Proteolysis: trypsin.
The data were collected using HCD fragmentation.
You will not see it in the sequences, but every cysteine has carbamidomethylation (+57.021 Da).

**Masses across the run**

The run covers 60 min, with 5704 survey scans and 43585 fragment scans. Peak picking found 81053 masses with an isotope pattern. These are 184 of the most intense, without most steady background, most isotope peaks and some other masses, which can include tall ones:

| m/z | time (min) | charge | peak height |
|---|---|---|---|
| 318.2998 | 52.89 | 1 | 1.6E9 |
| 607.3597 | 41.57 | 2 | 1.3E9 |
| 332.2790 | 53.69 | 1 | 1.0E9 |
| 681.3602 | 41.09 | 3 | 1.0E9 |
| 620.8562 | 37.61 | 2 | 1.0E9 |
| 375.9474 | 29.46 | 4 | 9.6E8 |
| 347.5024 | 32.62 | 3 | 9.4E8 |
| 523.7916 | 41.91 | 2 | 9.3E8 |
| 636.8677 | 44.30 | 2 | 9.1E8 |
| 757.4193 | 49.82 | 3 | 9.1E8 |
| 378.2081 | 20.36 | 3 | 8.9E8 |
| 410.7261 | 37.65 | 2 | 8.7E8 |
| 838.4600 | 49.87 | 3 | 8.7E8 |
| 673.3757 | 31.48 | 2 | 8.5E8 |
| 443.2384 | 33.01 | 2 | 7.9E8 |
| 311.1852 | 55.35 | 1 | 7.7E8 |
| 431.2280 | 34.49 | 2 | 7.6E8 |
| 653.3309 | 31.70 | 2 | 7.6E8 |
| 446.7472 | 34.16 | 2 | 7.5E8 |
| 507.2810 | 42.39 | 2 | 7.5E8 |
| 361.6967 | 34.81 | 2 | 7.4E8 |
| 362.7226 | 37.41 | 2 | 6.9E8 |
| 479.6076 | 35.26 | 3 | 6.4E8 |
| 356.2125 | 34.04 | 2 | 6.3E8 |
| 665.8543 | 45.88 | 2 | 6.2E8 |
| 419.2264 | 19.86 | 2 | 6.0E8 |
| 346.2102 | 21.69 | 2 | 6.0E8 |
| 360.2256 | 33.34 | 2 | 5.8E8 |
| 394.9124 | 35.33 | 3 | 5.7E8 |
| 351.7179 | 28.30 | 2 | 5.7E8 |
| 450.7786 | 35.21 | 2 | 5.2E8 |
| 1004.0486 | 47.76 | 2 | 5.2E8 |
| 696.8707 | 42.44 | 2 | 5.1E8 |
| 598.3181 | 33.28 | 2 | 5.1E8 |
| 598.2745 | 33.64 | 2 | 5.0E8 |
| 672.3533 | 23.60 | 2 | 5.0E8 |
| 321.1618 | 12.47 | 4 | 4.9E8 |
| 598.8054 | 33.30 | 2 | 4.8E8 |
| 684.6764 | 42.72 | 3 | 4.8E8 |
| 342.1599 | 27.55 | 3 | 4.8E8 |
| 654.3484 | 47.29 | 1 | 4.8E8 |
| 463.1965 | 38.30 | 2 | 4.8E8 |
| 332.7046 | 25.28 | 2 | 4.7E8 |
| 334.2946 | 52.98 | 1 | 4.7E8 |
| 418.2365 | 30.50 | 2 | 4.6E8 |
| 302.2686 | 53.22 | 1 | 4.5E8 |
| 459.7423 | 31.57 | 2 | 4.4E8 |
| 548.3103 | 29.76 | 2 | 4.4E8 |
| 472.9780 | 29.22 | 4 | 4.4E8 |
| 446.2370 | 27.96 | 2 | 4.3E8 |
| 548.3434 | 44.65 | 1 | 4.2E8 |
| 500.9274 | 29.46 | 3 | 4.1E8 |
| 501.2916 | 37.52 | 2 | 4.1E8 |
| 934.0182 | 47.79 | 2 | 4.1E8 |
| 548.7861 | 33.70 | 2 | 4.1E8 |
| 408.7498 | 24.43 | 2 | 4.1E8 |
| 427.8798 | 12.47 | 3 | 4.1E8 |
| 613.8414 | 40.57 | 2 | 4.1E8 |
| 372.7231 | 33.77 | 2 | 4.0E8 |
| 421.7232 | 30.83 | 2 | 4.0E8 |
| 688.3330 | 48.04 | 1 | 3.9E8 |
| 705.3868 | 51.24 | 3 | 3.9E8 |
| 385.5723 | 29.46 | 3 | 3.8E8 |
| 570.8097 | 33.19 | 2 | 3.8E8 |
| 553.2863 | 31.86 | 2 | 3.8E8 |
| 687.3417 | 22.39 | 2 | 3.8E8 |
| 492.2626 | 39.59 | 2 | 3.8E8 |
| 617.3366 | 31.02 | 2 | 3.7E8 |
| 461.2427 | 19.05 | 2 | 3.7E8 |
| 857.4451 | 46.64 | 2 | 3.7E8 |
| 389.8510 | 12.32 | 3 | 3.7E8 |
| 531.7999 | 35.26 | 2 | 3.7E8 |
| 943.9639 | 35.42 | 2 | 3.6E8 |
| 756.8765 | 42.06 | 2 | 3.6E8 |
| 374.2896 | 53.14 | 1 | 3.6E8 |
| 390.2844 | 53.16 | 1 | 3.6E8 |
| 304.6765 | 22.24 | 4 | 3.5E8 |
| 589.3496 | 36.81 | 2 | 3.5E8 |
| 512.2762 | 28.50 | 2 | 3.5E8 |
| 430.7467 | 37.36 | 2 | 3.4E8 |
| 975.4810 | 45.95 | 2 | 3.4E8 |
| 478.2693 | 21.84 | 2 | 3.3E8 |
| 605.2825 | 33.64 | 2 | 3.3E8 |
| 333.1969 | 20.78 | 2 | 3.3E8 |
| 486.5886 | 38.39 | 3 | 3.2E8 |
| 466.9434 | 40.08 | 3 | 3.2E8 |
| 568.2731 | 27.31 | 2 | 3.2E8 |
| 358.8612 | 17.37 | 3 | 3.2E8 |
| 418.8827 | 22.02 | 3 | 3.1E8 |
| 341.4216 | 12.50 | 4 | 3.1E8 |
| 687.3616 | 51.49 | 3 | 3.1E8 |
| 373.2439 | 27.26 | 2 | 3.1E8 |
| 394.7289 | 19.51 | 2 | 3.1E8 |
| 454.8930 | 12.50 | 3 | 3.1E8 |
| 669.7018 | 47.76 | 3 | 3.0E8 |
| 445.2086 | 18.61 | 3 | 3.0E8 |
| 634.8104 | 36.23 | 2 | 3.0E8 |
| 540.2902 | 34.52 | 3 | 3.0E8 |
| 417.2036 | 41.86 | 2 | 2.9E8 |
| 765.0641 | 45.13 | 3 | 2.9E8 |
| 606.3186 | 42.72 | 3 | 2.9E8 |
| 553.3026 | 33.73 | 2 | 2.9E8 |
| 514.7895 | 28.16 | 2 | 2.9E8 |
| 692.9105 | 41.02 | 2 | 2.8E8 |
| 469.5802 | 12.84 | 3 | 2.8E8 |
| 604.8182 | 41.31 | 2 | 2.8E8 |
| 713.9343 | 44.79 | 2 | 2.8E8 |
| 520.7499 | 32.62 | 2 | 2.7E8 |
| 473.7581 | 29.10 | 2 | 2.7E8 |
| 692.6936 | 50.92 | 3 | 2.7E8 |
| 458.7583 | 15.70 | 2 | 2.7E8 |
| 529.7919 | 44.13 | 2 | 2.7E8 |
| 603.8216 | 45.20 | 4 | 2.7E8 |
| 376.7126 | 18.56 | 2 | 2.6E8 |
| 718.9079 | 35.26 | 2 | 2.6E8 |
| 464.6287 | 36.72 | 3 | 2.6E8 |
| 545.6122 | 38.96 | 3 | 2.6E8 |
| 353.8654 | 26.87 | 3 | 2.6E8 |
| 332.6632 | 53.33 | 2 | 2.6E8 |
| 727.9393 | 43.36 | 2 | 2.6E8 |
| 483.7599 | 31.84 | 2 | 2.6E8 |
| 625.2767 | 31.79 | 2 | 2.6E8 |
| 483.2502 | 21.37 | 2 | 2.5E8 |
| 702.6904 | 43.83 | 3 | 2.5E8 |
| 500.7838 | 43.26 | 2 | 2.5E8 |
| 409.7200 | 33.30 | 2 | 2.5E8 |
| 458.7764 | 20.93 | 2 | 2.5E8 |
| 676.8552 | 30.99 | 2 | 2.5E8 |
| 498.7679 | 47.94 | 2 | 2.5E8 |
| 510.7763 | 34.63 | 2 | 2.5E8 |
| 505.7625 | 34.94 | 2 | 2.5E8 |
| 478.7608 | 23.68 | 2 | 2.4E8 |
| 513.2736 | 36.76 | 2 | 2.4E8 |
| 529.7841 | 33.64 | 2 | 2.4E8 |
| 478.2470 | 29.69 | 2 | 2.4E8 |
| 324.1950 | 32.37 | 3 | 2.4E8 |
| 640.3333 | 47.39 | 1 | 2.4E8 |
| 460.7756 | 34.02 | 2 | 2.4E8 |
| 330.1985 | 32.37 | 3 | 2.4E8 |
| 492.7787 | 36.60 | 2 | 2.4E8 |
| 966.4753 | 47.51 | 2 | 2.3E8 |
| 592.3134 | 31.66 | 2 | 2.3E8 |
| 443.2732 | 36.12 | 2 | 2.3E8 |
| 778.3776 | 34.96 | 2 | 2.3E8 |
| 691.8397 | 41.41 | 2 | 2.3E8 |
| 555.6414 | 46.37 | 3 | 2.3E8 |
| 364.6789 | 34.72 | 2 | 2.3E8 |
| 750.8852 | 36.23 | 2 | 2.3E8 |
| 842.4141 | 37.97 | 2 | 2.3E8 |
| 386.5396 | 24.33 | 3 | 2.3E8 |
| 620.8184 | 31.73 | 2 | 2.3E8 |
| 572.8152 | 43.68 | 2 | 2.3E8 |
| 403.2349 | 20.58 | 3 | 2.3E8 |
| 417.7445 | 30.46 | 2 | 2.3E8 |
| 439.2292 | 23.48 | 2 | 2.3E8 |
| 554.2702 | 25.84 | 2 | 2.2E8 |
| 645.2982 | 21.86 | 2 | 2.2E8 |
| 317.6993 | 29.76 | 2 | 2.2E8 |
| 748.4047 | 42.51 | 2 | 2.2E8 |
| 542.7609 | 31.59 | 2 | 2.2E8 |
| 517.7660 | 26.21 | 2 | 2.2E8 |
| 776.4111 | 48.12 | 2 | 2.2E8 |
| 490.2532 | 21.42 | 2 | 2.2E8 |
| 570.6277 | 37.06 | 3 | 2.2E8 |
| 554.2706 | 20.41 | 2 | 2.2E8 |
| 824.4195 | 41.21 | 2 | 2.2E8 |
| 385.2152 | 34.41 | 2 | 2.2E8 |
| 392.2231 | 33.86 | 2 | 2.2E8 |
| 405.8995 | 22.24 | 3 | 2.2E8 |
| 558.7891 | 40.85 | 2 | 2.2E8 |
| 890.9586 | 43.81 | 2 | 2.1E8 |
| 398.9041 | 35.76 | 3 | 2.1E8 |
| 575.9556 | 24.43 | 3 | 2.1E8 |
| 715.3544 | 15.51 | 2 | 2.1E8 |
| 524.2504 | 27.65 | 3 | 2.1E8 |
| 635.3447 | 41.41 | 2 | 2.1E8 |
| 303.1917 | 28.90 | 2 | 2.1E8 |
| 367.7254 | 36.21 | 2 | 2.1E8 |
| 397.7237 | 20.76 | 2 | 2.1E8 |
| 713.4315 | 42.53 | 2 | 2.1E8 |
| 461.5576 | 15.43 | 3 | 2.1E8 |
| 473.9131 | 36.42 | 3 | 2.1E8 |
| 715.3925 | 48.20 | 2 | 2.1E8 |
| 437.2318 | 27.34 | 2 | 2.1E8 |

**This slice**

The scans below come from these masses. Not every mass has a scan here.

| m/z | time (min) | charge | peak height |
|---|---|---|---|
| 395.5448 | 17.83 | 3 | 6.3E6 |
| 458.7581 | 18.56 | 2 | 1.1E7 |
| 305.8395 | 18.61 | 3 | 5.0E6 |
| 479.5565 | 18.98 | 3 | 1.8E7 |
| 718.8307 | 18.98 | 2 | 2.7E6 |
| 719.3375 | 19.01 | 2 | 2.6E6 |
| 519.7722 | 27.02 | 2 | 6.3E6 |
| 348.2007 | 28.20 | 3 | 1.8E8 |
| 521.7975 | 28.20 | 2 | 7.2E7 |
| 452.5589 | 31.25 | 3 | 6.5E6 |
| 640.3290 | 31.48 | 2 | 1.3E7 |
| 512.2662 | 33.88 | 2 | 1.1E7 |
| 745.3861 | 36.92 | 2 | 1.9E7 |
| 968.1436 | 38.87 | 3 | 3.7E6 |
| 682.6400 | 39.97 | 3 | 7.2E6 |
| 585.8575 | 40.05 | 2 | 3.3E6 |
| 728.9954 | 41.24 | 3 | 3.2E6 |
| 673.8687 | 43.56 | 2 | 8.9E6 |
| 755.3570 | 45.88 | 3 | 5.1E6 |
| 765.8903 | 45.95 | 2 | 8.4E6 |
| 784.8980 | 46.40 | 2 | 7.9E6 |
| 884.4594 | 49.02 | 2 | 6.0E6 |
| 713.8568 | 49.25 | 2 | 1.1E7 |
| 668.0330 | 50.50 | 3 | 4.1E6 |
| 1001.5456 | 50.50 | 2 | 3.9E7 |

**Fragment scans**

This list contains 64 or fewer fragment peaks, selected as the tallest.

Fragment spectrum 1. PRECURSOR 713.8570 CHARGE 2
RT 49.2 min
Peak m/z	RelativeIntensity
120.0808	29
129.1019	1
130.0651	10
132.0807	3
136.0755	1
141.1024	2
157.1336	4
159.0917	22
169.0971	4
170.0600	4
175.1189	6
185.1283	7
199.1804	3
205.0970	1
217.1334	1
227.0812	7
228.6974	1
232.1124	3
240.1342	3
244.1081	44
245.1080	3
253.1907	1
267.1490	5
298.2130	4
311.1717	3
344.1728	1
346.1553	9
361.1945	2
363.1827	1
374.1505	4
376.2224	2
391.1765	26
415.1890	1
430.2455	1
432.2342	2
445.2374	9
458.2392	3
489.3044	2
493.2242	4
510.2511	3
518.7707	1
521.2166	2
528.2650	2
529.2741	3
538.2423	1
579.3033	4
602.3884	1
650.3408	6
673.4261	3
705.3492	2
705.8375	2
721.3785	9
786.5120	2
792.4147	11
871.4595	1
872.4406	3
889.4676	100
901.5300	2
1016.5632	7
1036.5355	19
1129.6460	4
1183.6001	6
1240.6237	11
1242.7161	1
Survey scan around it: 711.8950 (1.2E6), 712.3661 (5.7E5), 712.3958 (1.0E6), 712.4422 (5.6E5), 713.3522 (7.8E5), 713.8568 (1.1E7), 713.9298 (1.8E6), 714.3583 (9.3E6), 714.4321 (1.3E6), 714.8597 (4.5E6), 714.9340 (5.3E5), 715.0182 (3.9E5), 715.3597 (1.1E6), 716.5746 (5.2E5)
What it could be:
1. WGFFPAAAFAWR | 99%
Marked peaks: 120.08 is immonium F, 141.10 is internal-PA-CO, 159.09 is immonium W, 169.10 is internal-PA, 175.12 is y_1, 205.10 is internal-GF, 240.13 is internal-PAA, 244.11 is b_2, 311.17 is internal-PAAA, 344.17 is y_2-NH3, 361.19 is y_2, 363.18 is a_3, 391.18 is b_3, 432.23 is y_3, 445.24 is y_8^2+, 458.24 is internal-PAAAF, 510.25 is a_4, 518.77 is y_9^2+, 529.27 is internal-PAAAFA, 538.24 is b_4, 579.30 is y_4, 650.34 is y_5, 705.35 is p-NH3^2+, 721.38 is y_6, 792.41 is y_7, 872.44 is y_8-NH3, 889.47 is y_8, 1036.54 is y_9, 1183.60 is y_10, 1240.62 is y_11

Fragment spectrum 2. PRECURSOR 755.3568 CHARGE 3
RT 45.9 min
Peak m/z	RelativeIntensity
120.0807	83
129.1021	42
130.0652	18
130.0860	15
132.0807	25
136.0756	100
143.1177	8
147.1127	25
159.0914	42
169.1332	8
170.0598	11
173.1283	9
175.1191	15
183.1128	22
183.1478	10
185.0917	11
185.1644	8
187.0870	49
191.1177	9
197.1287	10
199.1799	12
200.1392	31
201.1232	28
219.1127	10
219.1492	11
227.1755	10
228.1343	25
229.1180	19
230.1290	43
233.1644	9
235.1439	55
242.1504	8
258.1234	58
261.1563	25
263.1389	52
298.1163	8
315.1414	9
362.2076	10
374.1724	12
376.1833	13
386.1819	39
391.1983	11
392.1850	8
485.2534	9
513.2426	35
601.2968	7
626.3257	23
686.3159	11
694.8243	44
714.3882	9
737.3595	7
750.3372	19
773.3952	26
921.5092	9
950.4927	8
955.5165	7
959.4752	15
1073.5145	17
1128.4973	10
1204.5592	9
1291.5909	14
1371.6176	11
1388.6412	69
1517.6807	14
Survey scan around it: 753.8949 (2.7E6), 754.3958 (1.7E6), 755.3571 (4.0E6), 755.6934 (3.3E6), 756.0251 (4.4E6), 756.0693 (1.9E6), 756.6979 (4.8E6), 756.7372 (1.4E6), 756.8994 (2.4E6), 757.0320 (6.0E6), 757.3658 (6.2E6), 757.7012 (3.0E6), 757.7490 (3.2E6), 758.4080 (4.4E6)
What it could be:
1. AWQVYVEPSMNWFLHDNK | 99%
Marked peaks: 120.08 is immonium F, 129.10 is y_1-H2O, 130.09 is y_1-NH3, 136.08 is immonium Y, 147.11 is y_1, 159.09 is immonium W, 185.09 is internal-PS, 200.14 is internal-QV-CO, 201.12 is internal-VE-CO, 228.13 is internal-QV, 229.12 is internal-VE, 230.13 is a_2, 235.14 is internal-VY-CO, 258.12 is b_2, 261.16 is y_2, 263.14 is internal-VY, 362.21 is internal-VYV, 374.17 is internal-YVE-H2O, 376.18 is y_3, 386.18 is b_3, 391.20 is internal-QVY, 392.19 is internal-YVE, 485.25 is b_4, 513.24 is y_4, 626.33 is y_5, 686.32 is y_11-NH3^2+, 694.82 is y_11^2+, 750.34 is y_12-H2O^2+, 773.40 is y_6, 959.48 is y_7, 1073.51 is y_8, 1204.56 is y_9, 1291.59 is y_10, 1371.62 is y_11-NH3, 1388.64 is y_11, 1517.68 is y_12

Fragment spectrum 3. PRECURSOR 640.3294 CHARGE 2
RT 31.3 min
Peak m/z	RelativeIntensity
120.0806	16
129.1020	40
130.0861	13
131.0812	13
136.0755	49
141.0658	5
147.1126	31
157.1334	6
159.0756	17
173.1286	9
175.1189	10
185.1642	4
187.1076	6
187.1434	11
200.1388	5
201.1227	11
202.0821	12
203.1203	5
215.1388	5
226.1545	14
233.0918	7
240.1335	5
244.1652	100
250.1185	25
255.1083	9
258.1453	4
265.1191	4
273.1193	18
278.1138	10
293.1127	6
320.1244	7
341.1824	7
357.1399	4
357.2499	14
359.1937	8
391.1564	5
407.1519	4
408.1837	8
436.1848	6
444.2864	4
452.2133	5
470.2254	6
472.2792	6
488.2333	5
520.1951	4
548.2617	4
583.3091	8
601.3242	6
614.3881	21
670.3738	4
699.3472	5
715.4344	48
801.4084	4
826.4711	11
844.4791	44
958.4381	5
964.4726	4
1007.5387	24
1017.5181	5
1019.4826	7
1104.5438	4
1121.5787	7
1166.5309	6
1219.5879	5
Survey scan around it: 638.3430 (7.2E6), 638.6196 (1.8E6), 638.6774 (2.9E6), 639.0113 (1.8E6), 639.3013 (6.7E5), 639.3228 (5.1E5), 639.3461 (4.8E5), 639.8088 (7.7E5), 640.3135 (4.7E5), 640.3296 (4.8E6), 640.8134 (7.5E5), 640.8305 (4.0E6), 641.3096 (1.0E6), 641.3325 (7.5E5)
What it could be:
1. ASNYETGSLLPK | 99%
Marked peaks: 129.10 is y_1-H2O, 130.09 is y_1-NH3, 131.08 is a_2, 136.08 is immonium Y, 141.07 is b_2-H2O, 147.11 is y_1, 159.08 is b_2, 173.13 is internal-SL-CO, 201.12 is internal-SL, 202.08 is internal-SN, 226.15 is y_2-H2O, 240.13 is internal-GSL-H2O, 244.17 is y_2, 250.12 is internal-NY-CO, 255.11 is b_3-H2O, 258.15 is internal-GSL, 265.12 is internal-YE-CO, 273.12 is b_3, 278.11 is internal-NY, 293.11 is internal-YE, 357.25 is y_3, 359.19 is internal-TGSL, 436.18 is b_4, 614.39 is y_6, 715.43 is y_7, 826.47 is y_8-H2O, 844.48 is y_8, 1007.54 is y_9, 1121.58 is y_10

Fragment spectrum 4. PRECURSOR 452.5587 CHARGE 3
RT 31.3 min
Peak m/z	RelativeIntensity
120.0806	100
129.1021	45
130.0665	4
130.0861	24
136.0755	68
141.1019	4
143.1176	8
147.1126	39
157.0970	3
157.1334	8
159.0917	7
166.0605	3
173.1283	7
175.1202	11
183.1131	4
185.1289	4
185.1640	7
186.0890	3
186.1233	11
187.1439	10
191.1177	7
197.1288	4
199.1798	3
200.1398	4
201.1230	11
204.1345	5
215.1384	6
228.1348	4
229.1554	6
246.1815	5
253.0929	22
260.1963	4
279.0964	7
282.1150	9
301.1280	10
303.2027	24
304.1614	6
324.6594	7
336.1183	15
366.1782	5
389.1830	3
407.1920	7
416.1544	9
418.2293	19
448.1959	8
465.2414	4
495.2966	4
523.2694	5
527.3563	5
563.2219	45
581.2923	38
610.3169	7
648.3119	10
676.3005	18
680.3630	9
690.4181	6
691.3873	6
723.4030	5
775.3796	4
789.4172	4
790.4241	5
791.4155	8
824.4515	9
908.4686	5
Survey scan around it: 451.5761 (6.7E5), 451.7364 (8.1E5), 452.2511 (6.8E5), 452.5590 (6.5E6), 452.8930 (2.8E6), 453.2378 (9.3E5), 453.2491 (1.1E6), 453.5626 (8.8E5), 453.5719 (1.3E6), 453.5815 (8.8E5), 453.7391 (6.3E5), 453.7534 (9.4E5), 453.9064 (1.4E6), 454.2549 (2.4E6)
What it could be:
1. FYHDIVYDGVK | 99%
Marked peaks: 120.08 is immonium F, 129.10 is y_1-H2O, 130.09 is y_1-NH3, 136.08 is immonium Y, 147.11 is y_1, 157.10 is internal-GV, 229.16 is y_2-NH3, 246.18 is y_2, 253.09 is internal-HD, 279.10 is internal-YD, 282.12 is b_4^2+, 301.13 is internal-YH, 303.20 is y_3, 336.12 is internal-YDG, 366.18 is internal-HDI, 416.15 is internal-YHD, 418.23 is y_4, 448.20 is b_3, 465.24 is internal-HDIV, 523.27 is y_9^2+, 563.22 is b_4, 581.29 is y_5, 648.31 is a_5, 676.30 is b_5, 680.36 is y_6, 775.38 is b_6, 908.47 is y_8

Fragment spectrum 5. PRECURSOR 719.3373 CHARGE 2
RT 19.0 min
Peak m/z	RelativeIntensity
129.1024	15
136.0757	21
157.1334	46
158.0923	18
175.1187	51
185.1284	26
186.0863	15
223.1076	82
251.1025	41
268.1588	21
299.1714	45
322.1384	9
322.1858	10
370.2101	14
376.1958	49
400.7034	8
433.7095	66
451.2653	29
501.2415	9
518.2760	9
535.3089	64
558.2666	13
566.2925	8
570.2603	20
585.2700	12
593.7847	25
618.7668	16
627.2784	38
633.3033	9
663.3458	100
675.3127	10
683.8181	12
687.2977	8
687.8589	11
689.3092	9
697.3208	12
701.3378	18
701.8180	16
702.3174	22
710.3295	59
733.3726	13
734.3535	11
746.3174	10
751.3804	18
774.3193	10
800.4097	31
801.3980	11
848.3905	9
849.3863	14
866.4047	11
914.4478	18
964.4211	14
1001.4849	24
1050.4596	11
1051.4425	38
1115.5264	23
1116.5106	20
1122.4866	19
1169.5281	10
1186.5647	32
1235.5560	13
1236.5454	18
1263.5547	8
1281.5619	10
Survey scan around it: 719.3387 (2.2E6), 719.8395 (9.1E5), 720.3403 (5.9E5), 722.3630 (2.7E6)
What it could be:
1. SYANSNHPDLYR selected as M+1 | 90%
Marked peaks: 136.08 is immonium Y, 158.09 is y_1-NH3, 175.12 is y_1, 186.09 is internal-AN, 223.11 is a_2, 251.10 is b_2, 322.14 is b_3, 400.70 is y_6^2+, 451.27 is y_3, 501.24 is y_8^2+, 558.27 is y_9^2+, 566.29 is y_4, 585.27 is y_10-NH3^2+, 593.78 is y_10^2+, 663.35 is y_5, 675.31 is y_11^2+, 710.33 is p-NH3^2+, 746.32 is a_7, 774.32 is b_7, 800.41 is y_6, 914.45 is y_7, 1001.48 is y_8, 1115.53 is y_9, 1169.53 is y_10-NH3, 1186.56 is y_10

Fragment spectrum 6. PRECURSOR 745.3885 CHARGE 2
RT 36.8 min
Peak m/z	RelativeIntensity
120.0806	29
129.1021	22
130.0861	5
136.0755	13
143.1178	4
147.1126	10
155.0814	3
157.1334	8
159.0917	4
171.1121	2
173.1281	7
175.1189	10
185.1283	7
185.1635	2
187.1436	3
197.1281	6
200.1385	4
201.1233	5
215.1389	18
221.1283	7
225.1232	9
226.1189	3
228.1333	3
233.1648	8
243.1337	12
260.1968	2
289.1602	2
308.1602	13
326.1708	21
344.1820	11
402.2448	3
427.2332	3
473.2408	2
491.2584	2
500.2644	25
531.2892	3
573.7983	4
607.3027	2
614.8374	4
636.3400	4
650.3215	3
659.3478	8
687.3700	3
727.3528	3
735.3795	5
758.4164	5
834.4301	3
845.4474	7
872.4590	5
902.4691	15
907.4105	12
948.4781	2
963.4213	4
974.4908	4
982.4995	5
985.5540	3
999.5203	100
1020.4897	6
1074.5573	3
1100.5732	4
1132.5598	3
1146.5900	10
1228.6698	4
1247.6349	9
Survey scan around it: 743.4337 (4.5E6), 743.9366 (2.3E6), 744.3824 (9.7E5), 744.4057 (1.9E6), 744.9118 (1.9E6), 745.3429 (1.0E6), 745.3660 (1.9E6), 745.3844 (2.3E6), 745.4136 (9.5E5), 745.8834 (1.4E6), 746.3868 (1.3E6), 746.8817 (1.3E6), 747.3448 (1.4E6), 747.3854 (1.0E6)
What it could be:
1. ELTFPGSVQEINR | 99%
Marked peaks: 120.08 is immonium F, 155.08 is internal-PG, 175.12 is y_1, 200.14 is internal-VQ-CO, 215.14 is a_2, 225.12 is b_2-H2O, 228.13 is internal-VQ, 243.13 is b_2, 289.16 is y_2, 326.17 is b_3-H2O, 344.18 is b_3, 402.24 is y_3, 473.24 is b_4-H2O, 500.26 is y_9^2+, 531.29 is y_4, 573.80 is y_10^2+, 659.35 is y_5, 758.42 is y_6, 845.45 is y_7, 902.47 is y_8, 982.50 is y_9-NH3, 999.52 is y_9, 1146.59 is y_10, 1247.63 is y_11

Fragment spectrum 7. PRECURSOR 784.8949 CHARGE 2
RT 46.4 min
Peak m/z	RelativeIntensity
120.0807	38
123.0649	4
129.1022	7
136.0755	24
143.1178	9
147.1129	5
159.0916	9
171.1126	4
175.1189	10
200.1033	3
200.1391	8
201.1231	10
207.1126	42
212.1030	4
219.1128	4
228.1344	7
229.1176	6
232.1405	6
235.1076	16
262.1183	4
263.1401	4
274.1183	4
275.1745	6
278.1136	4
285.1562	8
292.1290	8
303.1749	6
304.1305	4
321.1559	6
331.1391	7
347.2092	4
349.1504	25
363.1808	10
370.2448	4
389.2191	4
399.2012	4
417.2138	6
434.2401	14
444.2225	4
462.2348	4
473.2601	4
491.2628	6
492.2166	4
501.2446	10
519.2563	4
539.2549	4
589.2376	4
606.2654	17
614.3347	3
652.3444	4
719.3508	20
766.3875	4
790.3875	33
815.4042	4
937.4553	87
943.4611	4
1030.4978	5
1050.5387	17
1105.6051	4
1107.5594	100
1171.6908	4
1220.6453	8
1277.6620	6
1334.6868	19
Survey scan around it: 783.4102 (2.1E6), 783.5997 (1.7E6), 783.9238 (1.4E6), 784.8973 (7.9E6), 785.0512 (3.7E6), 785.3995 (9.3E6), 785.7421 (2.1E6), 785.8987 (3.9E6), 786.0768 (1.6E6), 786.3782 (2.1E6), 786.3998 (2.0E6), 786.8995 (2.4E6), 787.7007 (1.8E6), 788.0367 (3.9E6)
What it could be:
1. SFGGIGIFAINEMGR | 99%
Marked peaks: 120.08 is immonium F, 143.12 is internal-GI-CO, 171.11 is internal-GI, 175.12 is y_1, 200.14 is internal-IN-CO, 207.11 is a_2, 219.11 is internal-FA, 228.13 is internal-IN, 232.14 is y_2, 235.11 is b_2, 262.12 is internal-FGG, 274.12 is b_3-H2O, 285.16 is internal-GGIG, 292.13 is b_3, 321.16 is a_4, 331.14 is b_4-H2O, 349.15 is b_4, 363.18 is y_3, 389.22 is internal-GIFA, 434.24 is a_5, 444.22 is b_5-H2O, 462.23 is b_5, 491.26 is a_6, 501.24 is b_6-H2O, 519.26 is b_6, 589.24 is y_5-NH3, 606.27 is y_5, 614.33 is b_7-H2O, 719.35 is y_6, 790.39 is y_7, 937.46 is y_8, 1050.54 is y_9, 1107.56 is y_10, 1220.65 is y_11, 1277.66 is y_12, 1334.69 is y_13

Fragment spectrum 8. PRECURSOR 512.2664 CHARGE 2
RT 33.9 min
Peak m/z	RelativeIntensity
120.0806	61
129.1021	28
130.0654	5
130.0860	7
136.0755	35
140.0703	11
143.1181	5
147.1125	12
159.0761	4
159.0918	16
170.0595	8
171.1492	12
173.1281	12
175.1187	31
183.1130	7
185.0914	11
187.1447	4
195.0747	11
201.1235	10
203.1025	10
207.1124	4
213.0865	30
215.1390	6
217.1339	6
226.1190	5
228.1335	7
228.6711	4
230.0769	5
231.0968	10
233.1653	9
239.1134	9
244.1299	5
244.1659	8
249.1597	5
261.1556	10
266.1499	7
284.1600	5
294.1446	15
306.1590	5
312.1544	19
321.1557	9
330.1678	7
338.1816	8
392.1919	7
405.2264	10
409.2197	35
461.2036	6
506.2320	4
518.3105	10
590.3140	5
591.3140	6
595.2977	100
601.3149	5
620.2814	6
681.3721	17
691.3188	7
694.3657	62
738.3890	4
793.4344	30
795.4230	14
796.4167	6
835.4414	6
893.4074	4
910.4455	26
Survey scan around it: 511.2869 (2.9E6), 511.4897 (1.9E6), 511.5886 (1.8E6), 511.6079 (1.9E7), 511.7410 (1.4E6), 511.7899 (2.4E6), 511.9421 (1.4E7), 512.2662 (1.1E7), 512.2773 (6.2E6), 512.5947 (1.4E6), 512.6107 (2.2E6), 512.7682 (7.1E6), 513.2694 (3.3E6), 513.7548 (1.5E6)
What it could be:
1. LN[Deamidated]NYLVMR | 85%
2. LNN[Deamidated]YLVMR | 10%
Marked peaks, assuming the first: 136.08 is immonium Y, 175.12 is y_1, 201.12 is a_2, 306.16 is y_2, 405.23 is y_3, 518.31 is y_4, 681.37 is y_5, 795.42 is y_6, 893.41 is y_7-NH3, 910.45 is y_7

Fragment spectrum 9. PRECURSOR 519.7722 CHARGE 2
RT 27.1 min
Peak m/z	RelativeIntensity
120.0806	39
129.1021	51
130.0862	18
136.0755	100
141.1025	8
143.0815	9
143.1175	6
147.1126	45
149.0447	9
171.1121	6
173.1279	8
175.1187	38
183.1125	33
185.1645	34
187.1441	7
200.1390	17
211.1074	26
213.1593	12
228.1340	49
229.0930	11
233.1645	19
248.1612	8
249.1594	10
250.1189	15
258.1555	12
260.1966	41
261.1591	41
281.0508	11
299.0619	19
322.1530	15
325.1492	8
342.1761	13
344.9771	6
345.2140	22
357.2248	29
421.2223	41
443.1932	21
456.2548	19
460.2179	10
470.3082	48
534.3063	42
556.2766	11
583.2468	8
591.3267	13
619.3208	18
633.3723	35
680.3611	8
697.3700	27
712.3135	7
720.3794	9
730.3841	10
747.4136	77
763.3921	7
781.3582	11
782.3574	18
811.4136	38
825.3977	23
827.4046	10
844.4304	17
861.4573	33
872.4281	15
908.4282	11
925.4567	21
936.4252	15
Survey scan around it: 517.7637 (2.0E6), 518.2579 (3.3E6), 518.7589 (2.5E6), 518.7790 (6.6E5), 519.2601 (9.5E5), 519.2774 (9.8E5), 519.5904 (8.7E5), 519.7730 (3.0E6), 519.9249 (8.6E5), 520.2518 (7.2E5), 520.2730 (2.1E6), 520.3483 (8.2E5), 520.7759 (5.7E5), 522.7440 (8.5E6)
What it could be:
1. LNNYLVM[Oxidation]R | 99%
Marked peaks: 136.08 is immonium Y, 175.12 is y_1, 200.14 is a_2, 211.11 is b_2-NH3, 228.13 is b_2, 258.16 is y_2-CH4SO, 322.15 is y_2, 325.15 is b_3-NH3, 342.18 is b_3, 357.22 is y_3-CH4SO, 421.22 is y_3, 470.31 is y_4-CH4SO, 534.31 is y_4, 633.37 is y_5-CH4SO, 697.37 is y_5, 747.41 is y_6-CH4SO, 811.41 is y_6, 861.46 is y_7-CH4SO, 908.43 is y_7-NH3, 925.46 is y_7

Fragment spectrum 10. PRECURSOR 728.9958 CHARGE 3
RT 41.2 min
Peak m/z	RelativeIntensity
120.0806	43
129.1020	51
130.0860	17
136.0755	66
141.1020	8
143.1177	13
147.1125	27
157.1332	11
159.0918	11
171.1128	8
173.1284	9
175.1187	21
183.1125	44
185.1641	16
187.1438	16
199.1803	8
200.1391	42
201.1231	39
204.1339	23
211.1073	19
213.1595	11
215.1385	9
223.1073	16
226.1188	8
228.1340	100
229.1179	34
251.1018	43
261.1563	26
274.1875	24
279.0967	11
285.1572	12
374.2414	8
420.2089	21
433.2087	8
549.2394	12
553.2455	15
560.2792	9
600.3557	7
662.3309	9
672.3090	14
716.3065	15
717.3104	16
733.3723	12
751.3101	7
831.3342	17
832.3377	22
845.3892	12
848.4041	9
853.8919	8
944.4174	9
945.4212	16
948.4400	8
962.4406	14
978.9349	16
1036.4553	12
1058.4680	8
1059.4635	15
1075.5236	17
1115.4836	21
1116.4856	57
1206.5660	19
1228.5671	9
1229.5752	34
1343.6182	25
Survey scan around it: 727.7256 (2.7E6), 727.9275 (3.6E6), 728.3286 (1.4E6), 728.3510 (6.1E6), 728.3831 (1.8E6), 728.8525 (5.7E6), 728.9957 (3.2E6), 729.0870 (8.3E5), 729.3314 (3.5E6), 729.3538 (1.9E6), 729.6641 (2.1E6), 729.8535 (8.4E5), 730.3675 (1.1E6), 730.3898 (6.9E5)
What it could be:
1. LDSYEYAHMLNDALESEGK | 99%
Marked peaks: 129.10 is y_1-H2O, 130.09 is y_1-NH3, 136.08 is immonium Y, 147.11 is y_1, 201.12 is a_2, 204.13 is y_2, 211.11 is b_2-H2O, 229.12 is b_2, 420.21 is y_4, 662.33 is y_6, 672.31 is y_12^2+, 733.37 is y_7, 848.40 is y_8, 853.89 is y_15^2+, 945.42 is y_9-NH3, 962.44 is y_9, 978.93 is y_17^2+, 1036.46 is y_18^2+, 1075.52 is y_10, 1206.57 is y_11, 1343.62 is y_12

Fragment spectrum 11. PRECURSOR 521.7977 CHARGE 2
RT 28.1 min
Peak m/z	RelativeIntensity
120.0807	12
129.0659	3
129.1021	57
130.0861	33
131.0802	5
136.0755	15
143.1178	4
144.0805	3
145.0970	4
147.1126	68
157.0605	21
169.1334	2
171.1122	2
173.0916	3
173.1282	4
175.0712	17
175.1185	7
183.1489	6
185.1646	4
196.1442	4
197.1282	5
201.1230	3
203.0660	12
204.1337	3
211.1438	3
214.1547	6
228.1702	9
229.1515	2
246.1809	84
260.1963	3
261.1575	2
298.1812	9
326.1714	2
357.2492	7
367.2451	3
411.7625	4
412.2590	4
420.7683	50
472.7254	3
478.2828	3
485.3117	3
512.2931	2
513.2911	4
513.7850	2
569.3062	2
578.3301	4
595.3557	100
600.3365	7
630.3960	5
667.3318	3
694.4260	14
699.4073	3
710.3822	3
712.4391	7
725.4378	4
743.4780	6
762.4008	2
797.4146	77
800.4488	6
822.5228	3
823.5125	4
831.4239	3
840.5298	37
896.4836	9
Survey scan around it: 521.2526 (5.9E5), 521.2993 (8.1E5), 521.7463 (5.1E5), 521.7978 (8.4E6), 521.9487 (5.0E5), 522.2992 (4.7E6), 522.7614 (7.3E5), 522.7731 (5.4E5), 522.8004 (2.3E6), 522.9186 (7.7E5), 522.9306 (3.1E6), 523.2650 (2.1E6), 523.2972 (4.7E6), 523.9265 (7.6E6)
What it could be:
1. SDPLRLDVK | 99%
Marked peaks: 129.10 is y_1-H2O, 130.09 is y_1-NH3, 147.11 is y_1, 175.07 is a_2, 183.15 is internal-PL-CO, 203.07 is b_2, 211.14 is internal-PL, 228.17 is y_2-H2O, 229.15 is y_2-NH3, 246.18 is y_2, 326.17 is internal-DPL, 367.25 is internal-PLR, 411.76 is y_7-H2O^2+, 412.26 is y_7-NH3^2+, 420.77 is y_7^2+, 478.28 is y_8^2+, 569.31 is b_5, 595.36 is internal-PLRLD, 630.40 is y_5, 694.43 is internal-PLRLDV, 743.48 is y_6, 797.41 is b_7, 822.52 is y_7-H2O, 840.53 is y_7, 896.48 is b_8

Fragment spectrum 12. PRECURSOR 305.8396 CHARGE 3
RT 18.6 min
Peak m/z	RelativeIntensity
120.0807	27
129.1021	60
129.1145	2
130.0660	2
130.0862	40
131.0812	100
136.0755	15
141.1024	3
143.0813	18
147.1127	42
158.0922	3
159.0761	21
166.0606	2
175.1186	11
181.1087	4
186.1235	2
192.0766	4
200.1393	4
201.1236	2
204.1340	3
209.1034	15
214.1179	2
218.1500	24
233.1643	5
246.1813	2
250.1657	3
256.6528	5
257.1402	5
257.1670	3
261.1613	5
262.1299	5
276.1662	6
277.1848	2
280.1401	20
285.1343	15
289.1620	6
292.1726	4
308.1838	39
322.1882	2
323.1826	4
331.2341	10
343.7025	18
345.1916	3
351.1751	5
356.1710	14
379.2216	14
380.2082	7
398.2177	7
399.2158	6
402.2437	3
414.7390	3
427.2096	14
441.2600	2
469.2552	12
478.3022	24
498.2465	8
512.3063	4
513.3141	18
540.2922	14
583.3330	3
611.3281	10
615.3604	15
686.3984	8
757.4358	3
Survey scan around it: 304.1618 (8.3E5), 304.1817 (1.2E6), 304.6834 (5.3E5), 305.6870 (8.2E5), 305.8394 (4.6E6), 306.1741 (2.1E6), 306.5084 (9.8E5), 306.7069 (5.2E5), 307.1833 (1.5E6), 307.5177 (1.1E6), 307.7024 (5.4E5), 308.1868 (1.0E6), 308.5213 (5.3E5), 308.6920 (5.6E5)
What it could be:
1. SAAAHFLAK | 99%
Marked peaks: 120.08 is immonium F, 129.10 is y_1-H2O, 130.09 is y_1-NH3, 131.08 is a_2, 143.08 is internal-AA, 147.11 is y_1, 159.08 is b_2, 181.11 is internal-AH-CO, 200.14 is y_2-H2O, 201.12 is y_2-NH3, 209.10 is internal-AH, 214.12 is internal-AAA, 218.15 is y_2, 233.16 is internal-FL-CO, 257.14 is internal-HF-CO, 261.16 is internal-FL, 280.14 is internal-AAH, 285.13 is internal-HF, 308.18 is y_5^2+, 331.23 is y_3, 343.70 is y_6^2+, 351.18 is internal-AAAH, 356.17 is internal-AHF, 379.22 is y_7^2+, 398.22 is internal-HFL, 414.74 is y_8^2+, 427.21 is internal-AAHF, 469.26 is internal-AHFL, 478.30 is y_4, 615.36 is y_5, 686.40 is y_6, 757.44 is y_7

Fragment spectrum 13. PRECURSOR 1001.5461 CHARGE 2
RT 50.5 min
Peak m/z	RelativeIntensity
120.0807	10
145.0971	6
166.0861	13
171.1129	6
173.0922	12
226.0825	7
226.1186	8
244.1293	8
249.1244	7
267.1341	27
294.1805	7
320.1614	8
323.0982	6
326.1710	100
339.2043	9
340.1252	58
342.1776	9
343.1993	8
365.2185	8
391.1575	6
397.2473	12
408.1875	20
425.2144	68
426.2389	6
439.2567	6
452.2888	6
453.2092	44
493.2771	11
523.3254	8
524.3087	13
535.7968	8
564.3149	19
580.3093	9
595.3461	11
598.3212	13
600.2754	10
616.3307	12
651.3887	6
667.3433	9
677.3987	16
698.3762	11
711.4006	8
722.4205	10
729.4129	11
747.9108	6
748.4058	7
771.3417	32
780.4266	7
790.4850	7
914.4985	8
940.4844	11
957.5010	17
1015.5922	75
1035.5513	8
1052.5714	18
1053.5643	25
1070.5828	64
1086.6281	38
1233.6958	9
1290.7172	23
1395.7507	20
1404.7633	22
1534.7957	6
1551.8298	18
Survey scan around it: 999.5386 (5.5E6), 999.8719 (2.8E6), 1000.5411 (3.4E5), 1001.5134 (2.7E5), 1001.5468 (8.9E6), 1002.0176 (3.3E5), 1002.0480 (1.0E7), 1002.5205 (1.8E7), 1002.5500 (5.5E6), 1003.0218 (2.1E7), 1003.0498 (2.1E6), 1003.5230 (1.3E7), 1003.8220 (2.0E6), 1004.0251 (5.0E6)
What it could be:
1. LAGTSSVINNLPLDVVAATF | 90%
Marked peaks: 120.08 is immonium F, 166.09 is y_1, 226.12 is internal-AAT-H2O, 244.13 is internal-AAT, 249.12 is y_2-H2O, 267.13 is y_2, 320.16 is y_3-H2O, 326.17 is internal-PLD, 342.18 is internal-INN, 343.20 is b_4, 439.26 is internal-LPLD, 524.31 is internal-PLDVV, 595.35 is internal-PLDVVA, 598.32 is b_7-H2O, 616.33 is b_7, 711.40 is b_8-H2O, 729.41 is b_8, 914.50 is y_9-H2O, 957.50 is b_10, 1052.57 is b_11-H2O, 1053.56 is b_11-NH3, 1070.58 is b_11, 1395.75 is b_14

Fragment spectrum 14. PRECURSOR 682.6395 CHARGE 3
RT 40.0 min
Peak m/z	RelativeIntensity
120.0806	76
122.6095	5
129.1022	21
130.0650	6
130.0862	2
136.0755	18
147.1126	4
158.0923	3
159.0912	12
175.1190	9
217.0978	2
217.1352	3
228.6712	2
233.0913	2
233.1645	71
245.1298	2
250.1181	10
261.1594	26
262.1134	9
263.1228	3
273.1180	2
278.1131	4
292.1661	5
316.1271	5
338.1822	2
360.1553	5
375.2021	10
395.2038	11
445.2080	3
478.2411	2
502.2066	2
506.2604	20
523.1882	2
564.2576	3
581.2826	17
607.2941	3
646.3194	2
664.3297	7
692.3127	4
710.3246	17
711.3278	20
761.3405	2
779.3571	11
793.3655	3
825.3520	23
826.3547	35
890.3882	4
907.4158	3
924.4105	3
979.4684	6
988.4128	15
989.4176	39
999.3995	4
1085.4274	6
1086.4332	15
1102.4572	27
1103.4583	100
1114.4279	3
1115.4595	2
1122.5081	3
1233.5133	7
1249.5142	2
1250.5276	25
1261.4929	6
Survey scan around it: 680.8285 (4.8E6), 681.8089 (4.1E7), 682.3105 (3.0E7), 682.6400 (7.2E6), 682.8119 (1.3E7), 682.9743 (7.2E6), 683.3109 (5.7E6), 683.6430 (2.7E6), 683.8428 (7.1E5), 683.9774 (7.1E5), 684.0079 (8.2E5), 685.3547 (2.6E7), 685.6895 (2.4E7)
What it could be:
1. YKWEWMGGTQDGTPFDK | 99%
Marked peaks: 120.08 is immonium F, 129.10 is y_1-H2O, 130.09 is y_1-NH3, 136.08 is immonium Y, 147.11 is y_1, 159.09 is immonium W, 292.17 is b_2, 360.16 is internal-PFD, 445.21 is y_8-H2O^2+, 478.24 is b_3, 502.21 is internal-WEW, 506.26 is y_4, 607.29 is b_4, 646.32 is y_6-H2O, 664.33 is y_6, 761.34 is y_7-H2O, 779.36 is y_7, 793.37 is b_5, 890.39 is y_8-NH3, 907.42 is y_8, 924.41 is b_6, 1122.51 is y_11, 1250.53 is b_10-NH3

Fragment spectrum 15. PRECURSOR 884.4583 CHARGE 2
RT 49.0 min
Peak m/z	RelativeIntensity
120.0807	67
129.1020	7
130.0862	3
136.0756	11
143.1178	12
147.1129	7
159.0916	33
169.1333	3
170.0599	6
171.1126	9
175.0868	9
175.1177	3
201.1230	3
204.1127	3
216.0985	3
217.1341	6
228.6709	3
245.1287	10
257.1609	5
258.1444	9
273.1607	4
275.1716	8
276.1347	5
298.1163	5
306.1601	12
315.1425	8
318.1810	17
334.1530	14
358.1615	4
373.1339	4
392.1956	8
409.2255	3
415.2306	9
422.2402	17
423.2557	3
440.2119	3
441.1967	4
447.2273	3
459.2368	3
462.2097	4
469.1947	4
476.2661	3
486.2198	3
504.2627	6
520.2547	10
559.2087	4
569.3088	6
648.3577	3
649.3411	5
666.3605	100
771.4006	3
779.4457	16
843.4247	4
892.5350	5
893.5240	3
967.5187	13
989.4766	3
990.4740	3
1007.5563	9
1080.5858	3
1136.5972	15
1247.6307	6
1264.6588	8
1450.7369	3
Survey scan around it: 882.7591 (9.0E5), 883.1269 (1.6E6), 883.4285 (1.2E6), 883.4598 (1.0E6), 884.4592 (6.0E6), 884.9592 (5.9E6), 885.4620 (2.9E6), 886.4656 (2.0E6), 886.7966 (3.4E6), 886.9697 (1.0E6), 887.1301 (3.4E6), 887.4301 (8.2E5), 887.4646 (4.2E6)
What it could be:
1. GIFWQEDIIPFFQK | 99%
Marked peaks: 120.08 is immonium F, 129.10 is y_1-H2O, 130.09 is y_1-NH3, 143.12 is a_2, 147.11 is y_1, 159.09 is immonium W, 171.11 is b_2, 217.13 is internal-PF-CO, 245.13 is internal-PF, 257.16 is y_2-H2O, 258.14 is y_2-NH3, 275.17 is y_2, 276.13 is internal-FQ, 306.16 is internal-FW-CO, 318.18 is b_3, 334.15 is internal-FW, 358.16 is internal-EDI, 373.13 is internal-QED, 392.20 is internal-PFF, 422.24 is y_3, 476.27 is a_4, 486.22 is internal-QEDI, 504.26 is b_4, 520.25 is internal-PFFQ, 569.31 is y_4, 649.34 is y_5-NH3, 666.36 is y_5, 779.45 is y_6, 892.54 is y_7, 989.48 is b_8, 990.47 is b_8 isotope, 1007.56 is y_8, 1136.60 is y_9, 1247.63 is y_10-NH3, 1264.66 is y_10, 1450.74 is y_11

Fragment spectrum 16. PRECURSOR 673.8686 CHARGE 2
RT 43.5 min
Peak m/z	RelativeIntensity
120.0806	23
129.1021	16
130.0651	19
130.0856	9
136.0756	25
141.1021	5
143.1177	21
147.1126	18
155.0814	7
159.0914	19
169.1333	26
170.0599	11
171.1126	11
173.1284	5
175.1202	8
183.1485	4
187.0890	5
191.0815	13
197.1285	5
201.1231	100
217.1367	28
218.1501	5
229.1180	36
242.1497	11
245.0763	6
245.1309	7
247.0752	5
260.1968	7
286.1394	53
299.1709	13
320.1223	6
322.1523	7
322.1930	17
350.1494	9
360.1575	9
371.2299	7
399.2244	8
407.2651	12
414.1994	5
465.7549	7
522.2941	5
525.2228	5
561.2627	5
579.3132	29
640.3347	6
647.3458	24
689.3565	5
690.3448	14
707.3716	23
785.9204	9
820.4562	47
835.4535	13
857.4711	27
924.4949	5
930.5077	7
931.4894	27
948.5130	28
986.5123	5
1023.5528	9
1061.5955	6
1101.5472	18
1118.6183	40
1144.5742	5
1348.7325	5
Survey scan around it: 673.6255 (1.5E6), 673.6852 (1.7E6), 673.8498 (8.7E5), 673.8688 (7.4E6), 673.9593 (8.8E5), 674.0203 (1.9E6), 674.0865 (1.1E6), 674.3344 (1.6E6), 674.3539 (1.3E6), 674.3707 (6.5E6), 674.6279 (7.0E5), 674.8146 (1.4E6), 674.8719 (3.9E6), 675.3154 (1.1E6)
What it could be:
1. DIGLQLQGDFLK | 99%
Marked peaks: 120.08 is immonium F, 129.10 is y_1-H2O, 130.09 is y_1-NH3, 143.12 is internal-IG-CO, 147.11 is y_1, 171.11 is internal-IG, 201.12 is a_2, 229.12 is b_2, 242.15 is internal-LQ, 260.20 is y_2, 286.14 is b_3, 299.17 is internal-GLQ, 320.12 is internal-GDF, 371.23 is a_4, 399.22 is b_4, 407.27 is y_3, 414.20 is internal-LQGD, 465.75 is y_8-H2O^2+, 522.29 is y_4, 579.31 is y_5, 689.36 is y_6-H2O, 690.34 is y_6-NH3, 707.37 is y_6, 820.46 is y_7, 930.51 is y_8-H2O, 931.49 is y_8-NH3, 948.51 is y_8, 1061.60 is y_9, 1118.62 is y_10

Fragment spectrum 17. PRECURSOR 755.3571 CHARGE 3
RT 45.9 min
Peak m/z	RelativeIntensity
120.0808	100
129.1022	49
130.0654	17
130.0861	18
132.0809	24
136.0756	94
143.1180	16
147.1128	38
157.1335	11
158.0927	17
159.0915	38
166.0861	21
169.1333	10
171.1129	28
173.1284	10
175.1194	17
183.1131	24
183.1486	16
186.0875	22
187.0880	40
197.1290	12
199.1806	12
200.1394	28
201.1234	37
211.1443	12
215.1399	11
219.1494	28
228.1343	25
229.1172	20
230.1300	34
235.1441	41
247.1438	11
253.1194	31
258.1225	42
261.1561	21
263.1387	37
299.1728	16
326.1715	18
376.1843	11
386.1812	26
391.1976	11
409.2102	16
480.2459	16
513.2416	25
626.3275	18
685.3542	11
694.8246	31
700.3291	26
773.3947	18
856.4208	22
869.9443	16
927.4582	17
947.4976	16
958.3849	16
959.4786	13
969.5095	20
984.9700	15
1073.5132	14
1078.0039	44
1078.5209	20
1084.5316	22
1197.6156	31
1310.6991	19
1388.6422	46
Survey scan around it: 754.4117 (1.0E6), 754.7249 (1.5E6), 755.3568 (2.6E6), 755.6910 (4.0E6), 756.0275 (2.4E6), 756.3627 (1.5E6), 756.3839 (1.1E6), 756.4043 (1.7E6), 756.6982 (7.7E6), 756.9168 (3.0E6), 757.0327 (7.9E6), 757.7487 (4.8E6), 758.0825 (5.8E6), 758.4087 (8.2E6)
The same precursor as scan 2 and at about the same time. The peaks in common include scan 2's y_3, y_4, y_5, y_6, y_7, y_8, y_11 and y_11^2+.
What it could be:
1. AWQVYVEPSMNWFLHDNK | 99%
Marked peaks: 120.08 is immonium F, 129.10 is y_1-H2O, 130.09 is y_1-NH3, 136.08 is immonium Y, 147.11 is y_1, 159.09 is immonium W, 230.13 is a_2, 258.12 is b_2, 261.16 is y_2, 326.17 is internal-VEP, 376.18 is y_3, 386.18 is b_3, 391.20 is internal-QVY, 480.25 is y_7^2+, 513.24 is y_4, 626.33 is y_5, 694.82 is y_11^2+, 773.39 is y_6, 959.48 is y_7, 1073.51 is y_8, 1388.64 is y_11

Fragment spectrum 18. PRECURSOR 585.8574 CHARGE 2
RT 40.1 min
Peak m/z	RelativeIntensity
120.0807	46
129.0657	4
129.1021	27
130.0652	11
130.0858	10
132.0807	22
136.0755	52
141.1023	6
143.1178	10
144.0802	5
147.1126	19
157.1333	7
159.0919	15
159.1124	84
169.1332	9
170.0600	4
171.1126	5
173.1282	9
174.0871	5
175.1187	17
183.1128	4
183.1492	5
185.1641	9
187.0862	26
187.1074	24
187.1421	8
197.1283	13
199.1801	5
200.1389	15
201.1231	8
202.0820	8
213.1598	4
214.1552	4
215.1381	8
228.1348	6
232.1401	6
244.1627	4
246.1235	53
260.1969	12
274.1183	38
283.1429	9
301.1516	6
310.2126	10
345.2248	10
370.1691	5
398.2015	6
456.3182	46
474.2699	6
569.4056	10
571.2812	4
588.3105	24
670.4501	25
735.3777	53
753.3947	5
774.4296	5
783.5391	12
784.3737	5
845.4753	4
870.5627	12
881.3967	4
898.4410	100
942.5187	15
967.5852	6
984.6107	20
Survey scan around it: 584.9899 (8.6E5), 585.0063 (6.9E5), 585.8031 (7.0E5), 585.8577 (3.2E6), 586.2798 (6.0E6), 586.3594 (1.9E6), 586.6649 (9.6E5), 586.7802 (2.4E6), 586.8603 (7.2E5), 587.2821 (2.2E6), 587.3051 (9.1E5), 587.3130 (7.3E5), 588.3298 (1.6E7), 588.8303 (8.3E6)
What it could be:
1. SVNSLTLPVLK | 99%
Marked peaks: 129.10 is y_1-H2O, 130.09 is y_1-NH3, 147.11 is y_1, 159.11 is a_2, 187.11 is b_2, 260.20 is y_2, 283.14 is b_3-H2O, 301.15 is b_3, 310.21 is internal-LPV, 370.17 is b_4-H2O, 456.32 is y_4, 569.41 is y_5, 670.45 is y_6, 783.54 is y_7, 870.56 is y_8, 967.59 is y_9-NH3, 984.61 is y_9

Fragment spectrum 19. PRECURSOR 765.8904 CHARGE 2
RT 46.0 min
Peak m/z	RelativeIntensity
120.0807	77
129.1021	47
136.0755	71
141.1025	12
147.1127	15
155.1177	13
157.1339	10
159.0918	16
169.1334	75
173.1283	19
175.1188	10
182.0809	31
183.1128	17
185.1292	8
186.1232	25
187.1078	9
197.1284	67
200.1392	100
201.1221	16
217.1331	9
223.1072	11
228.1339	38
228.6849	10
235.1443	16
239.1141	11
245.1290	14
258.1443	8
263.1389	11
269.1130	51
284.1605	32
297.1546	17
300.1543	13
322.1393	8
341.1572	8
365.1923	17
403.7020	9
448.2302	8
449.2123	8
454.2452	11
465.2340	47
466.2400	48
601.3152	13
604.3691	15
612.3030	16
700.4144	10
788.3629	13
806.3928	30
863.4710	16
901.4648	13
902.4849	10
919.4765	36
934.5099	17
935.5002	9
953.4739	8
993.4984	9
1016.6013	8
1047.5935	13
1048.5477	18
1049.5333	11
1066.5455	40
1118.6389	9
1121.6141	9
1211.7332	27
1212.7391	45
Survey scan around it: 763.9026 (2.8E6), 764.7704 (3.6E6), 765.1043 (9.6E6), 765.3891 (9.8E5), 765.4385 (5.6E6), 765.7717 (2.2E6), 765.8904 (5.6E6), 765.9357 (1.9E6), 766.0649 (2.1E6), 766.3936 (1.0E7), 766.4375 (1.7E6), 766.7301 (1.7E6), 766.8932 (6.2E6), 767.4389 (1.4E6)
What it could be:
1. INHTPGWIFPVSY | 99%
Marked peaks: 120.08 is immonium F, 136.08 is immonium Y, 159.09 is immonium W, 169.13 is internal-PV-CO, 182.08 is y_1, 187.11 is internal-VS, 197.13 is internal-PV, 200.14 is a_2, 217.13 is internal-FP-CO, 228.13 is b_2, 239.11 is internal-HT, 245.13 is internal-FP, 269.11 is y_2, 284.16 is internal-PVS, 365.19 is b_3, 403.70 is b_7^2+, 448.23 is b_4-H2O, 449.21 is b_4-NH3, 454.25 is internal-PGWI, 465.23 is y_4, 466.24 is b_4, 601.32 is internal-PGWIF, 612.30 is y_5, 806.39 is b_7, 901.46 is b_8-H2O, 919.48 is b_8, 1066.55 is b_9

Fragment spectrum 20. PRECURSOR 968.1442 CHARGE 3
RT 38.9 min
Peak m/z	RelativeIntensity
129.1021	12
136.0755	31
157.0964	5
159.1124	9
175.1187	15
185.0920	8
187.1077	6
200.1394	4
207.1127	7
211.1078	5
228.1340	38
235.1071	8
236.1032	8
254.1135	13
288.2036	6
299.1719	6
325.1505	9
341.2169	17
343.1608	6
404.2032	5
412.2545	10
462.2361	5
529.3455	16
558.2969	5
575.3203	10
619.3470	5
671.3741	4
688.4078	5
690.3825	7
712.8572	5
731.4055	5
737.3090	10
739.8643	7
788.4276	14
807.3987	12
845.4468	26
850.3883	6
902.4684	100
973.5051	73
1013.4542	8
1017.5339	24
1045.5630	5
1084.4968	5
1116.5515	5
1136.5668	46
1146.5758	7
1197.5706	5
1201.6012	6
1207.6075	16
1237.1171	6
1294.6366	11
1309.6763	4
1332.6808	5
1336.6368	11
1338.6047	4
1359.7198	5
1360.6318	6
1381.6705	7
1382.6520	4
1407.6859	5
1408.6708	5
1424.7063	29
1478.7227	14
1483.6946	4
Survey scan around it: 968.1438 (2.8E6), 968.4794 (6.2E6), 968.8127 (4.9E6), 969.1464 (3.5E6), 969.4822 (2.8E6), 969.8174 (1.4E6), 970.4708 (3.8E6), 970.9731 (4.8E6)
What it could be:
1. LNLAYIKNDYTDPSSAYAGGGSDQIIR | 99%
Marked peaks: 136.08 is immonium Y, 157.10 is internal-PS-CO, 175.12 is y_1, 185.09 is internal-PS, 200.14 is a_2, 207.11 is internal-AY-CO, 211.11 is b_2-NH3, 228.13 is b_2, 235.11 is internal-AY, 288.20 is y_2, 299.17 is internal-NLA, 341.22 is b_3, 343.16 is internal-PSSA, 412.25 is b_4, 462.24 is internal-NLAY, 529.35 is y_4, 558.30 is b_5-NH3, 575.32 is b_5, 671.37 is b_6-NH3, 688.41 is b_6, 712.86 is b_12^2+, 731.41 is y_6, 739.86 is y_15^2+, 788.43 is y_7, 845.45 is y_8, 902.47 is y_9, 973.51 is y_10, 1045.56 is b_9, 1136.57 is y_11, 1207.61 is y_12, 1294.64 is y_13, 1309.68 is b_11, 1381.67 is y_14, 1407.69 is b_12-NH3, 1424.71 is b_12, 1478.72 is y_15

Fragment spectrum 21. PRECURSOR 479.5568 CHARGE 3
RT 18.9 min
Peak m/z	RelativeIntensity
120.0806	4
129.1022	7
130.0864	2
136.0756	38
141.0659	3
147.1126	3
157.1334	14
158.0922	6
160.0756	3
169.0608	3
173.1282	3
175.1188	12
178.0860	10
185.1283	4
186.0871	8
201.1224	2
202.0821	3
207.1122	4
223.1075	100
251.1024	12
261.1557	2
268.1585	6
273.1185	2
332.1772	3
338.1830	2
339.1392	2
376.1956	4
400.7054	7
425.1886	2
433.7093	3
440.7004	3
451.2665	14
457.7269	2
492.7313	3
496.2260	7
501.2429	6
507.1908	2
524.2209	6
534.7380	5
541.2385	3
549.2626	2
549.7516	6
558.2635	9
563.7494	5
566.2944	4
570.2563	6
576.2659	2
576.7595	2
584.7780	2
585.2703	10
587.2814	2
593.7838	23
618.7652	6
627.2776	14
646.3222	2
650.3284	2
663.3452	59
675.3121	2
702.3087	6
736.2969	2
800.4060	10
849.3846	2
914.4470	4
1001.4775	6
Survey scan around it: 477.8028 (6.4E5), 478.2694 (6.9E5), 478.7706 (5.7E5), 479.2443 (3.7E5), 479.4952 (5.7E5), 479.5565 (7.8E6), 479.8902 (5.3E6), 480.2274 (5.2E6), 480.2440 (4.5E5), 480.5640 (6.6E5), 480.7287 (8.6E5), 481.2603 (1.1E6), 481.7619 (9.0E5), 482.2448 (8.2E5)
What it could be:
1. SYANSNHPDLYR | 99%
Marked peaks: 136.08 is immonium Y, 158.09 is y_1-NH3, 175.12 is y_1, 186.09 is internal-AN, 202.08 is internal-NS, 223.11 is a_2, 251.10 is b_2, 273.12 is internal-ANS, 332.18 is y_5^2+, 338.18 is y_2, 339.14 is internal-SNH, 400.71 is y_6^2+, 451.27 is y_3, 457.73 is y_7^2+, 492.73 is y_8-NH3^2+, 501.24 is y_8^2+, 541.24 is b_10-H2O^2+, 549.26 is y_4-NH3, 549.75 is y_9-NH3^2+, 558.26 is y_9^2+, 566.29 is y_4, 584.78 is y_10-H2O^2+, 585.27 is y_10-NH3^2+, 593.78 is y_10^2+, 646.32 is y_5-NH3, 663.35 is y_5, 675.31 is y_11^2+, 800.41 is y_6, 914.45 is y_7, 1001.48 is y_8

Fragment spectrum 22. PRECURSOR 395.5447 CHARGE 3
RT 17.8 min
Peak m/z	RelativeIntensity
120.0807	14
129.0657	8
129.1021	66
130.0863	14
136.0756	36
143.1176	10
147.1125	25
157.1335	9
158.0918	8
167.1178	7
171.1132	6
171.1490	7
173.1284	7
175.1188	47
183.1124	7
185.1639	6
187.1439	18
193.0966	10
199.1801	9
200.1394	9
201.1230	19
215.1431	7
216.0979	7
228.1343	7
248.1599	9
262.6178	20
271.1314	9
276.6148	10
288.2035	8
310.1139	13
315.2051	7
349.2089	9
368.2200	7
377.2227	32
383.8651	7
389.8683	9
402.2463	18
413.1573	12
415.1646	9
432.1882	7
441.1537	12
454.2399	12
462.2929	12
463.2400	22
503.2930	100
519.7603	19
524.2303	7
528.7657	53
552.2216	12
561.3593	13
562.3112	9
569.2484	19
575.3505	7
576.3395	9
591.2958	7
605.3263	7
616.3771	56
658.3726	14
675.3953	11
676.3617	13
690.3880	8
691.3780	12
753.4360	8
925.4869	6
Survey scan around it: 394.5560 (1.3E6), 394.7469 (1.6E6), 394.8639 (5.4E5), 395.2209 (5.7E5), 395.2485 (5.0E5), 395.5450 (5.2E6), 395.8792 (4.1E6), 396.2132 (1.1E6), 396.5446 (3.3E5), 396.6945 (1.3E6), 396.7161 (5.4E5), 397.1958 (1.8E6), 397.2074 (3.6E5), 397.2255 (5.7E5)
What it could be:
1. KMGDHLTNLR | 99%
Marked peaks: 158.09 is y_1-NH3, 175.12 is y_1, 200.14 is internal-NL-CO, 216.10 is internal-TN, 228.13 is internal-NL, 276.61 is b_5-NH3^2+, 288.20 is y_2, 310.11 is internal-GDH, 368.22 is y_6-H2O^2+, 377.22 is y_6^2+, 389.87 is p-NH3^3+, 402.25 is y_3, 415.16 is b_4-NH3, 432.19 is b_4, 441.15 is internal-MGDH, 454.24 is y_8-H2O^2+, 463.24 is y_8^2+, 503.29 is y_4, 519.76 is y_9-H2O^2+, 528.77 is y_9^2+, 552.22 is b_5-NH3, 569.25 is b_5, 616.38 is y_5, 753.44 is y_6, 925.49 is y_8

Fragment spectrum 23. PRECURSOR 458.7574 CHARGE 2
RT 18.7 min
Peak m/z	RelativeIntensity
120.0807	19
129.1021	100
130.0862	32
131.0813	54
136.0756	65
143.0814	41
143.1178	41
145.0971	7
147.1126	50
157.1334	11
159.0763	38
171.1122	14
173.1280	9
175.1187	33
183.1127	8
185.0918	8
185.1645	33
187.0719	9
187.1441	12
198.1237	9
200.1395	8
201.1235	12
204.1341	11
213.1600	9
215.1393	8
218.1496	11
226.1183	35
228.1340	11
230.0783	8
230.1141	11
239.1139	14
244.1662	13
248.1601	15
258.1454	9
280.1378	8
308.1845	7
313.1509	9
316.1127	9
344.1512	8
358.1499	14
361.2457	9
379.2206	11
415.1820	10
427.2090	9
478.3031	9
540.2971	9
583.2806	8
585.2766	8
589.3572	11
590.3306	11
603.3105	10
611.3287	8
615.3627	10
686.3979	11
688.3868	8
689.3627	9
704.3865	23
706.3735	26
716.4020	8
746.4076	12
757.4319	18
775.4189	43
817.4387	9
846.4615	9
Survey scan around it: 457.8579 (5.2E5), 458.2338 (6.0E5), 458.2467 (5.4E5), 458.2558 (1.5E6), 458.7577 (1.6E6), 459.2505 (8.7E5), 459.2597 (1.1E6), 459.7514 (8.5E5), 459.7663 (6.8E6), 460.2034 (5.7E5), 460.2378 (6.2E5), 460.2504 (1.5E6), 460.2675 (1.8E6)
What it could be:
1. SAAAHFLAK selected as M+1 | 99%
Marked peaks: 120.08 is immonium F, 129.10 is y_1-H2O, 130.09 is y_1-NH3, 131.08 is a_2, 147.11 is y_1, 159.08 is b_2, 200.14 is y_2-H2O, 201.12 is y_2-NH3, 218.15 is y_2, 230.11 is b_3, 280.14 is internal-AAH, 308.18 is y_5^2+, 379.22 is y_7^2+, 427.21 is internal-AAHF, 478.30 is y_4, 585.28 is b_6, 615.36 is y_5, 686.40 is y_6, 757.43 is y_7

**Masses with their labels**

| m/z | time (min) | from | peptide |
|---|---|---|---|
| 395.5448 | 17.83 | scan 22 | KMGDHLTNLR |
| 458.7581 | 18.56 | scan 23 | SAAAHFLAK selected as M+1 |
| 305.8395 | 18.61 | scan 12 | SAAAHFLAK |
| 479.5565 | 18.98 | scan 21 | SYANSNHPDLYR |
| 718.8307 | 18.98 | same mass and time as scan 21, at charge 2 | SYANSNHPDLYR |
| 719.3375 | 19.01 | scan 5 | SYANSNHPDLYR selected as M+1 |
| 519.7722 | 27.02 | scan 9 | LNNYLVM[Oxidation]R |
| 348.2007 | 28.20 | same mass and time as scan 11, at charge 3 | SDPLRLDVK |
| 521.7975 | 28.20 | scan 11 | SDPLRLDVK |
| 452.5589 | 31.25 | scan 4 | FYHDIVYDGVK |
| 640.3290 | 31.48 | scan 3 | ASNYETGSLLPK |
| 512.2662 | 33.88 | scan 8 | LN[Deamidated]NYLVMR (site uncertain) |
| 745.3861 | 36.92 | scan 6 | ELTFPGSVQEINR |
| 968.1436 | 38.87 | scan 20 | LNLAYIKNDYTDPSSAYAGGGSDQIIR |
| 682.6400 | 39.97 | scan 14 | YKWEWMGGTQDGTPFDK |
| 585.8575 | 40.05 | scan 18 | SVNSLTLPVLK |
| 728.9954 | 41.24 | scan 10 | LDSYEYAHMLNDALESEGK |
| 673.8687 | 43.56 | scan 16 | DIGLQLQGDFLK |
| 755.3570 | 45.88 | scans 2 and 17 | AWQVYVEPSMNWFLHDNK |
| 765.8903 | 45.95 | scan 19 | INHTPGWIFPVSY |
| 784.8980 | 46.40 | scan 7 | SFGGIGIFAINEMGR |
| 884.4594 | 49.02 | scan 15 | GIFWQEDIIPFFQK |
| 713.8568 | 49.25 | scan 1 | WGFFPAAAFAWR |
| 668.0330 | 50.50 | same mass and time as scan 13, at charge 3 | LAGTSSVINNLPLDVVAATF |
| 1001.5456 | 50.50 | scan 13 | LAGTSSVINNLPLDVVAATF |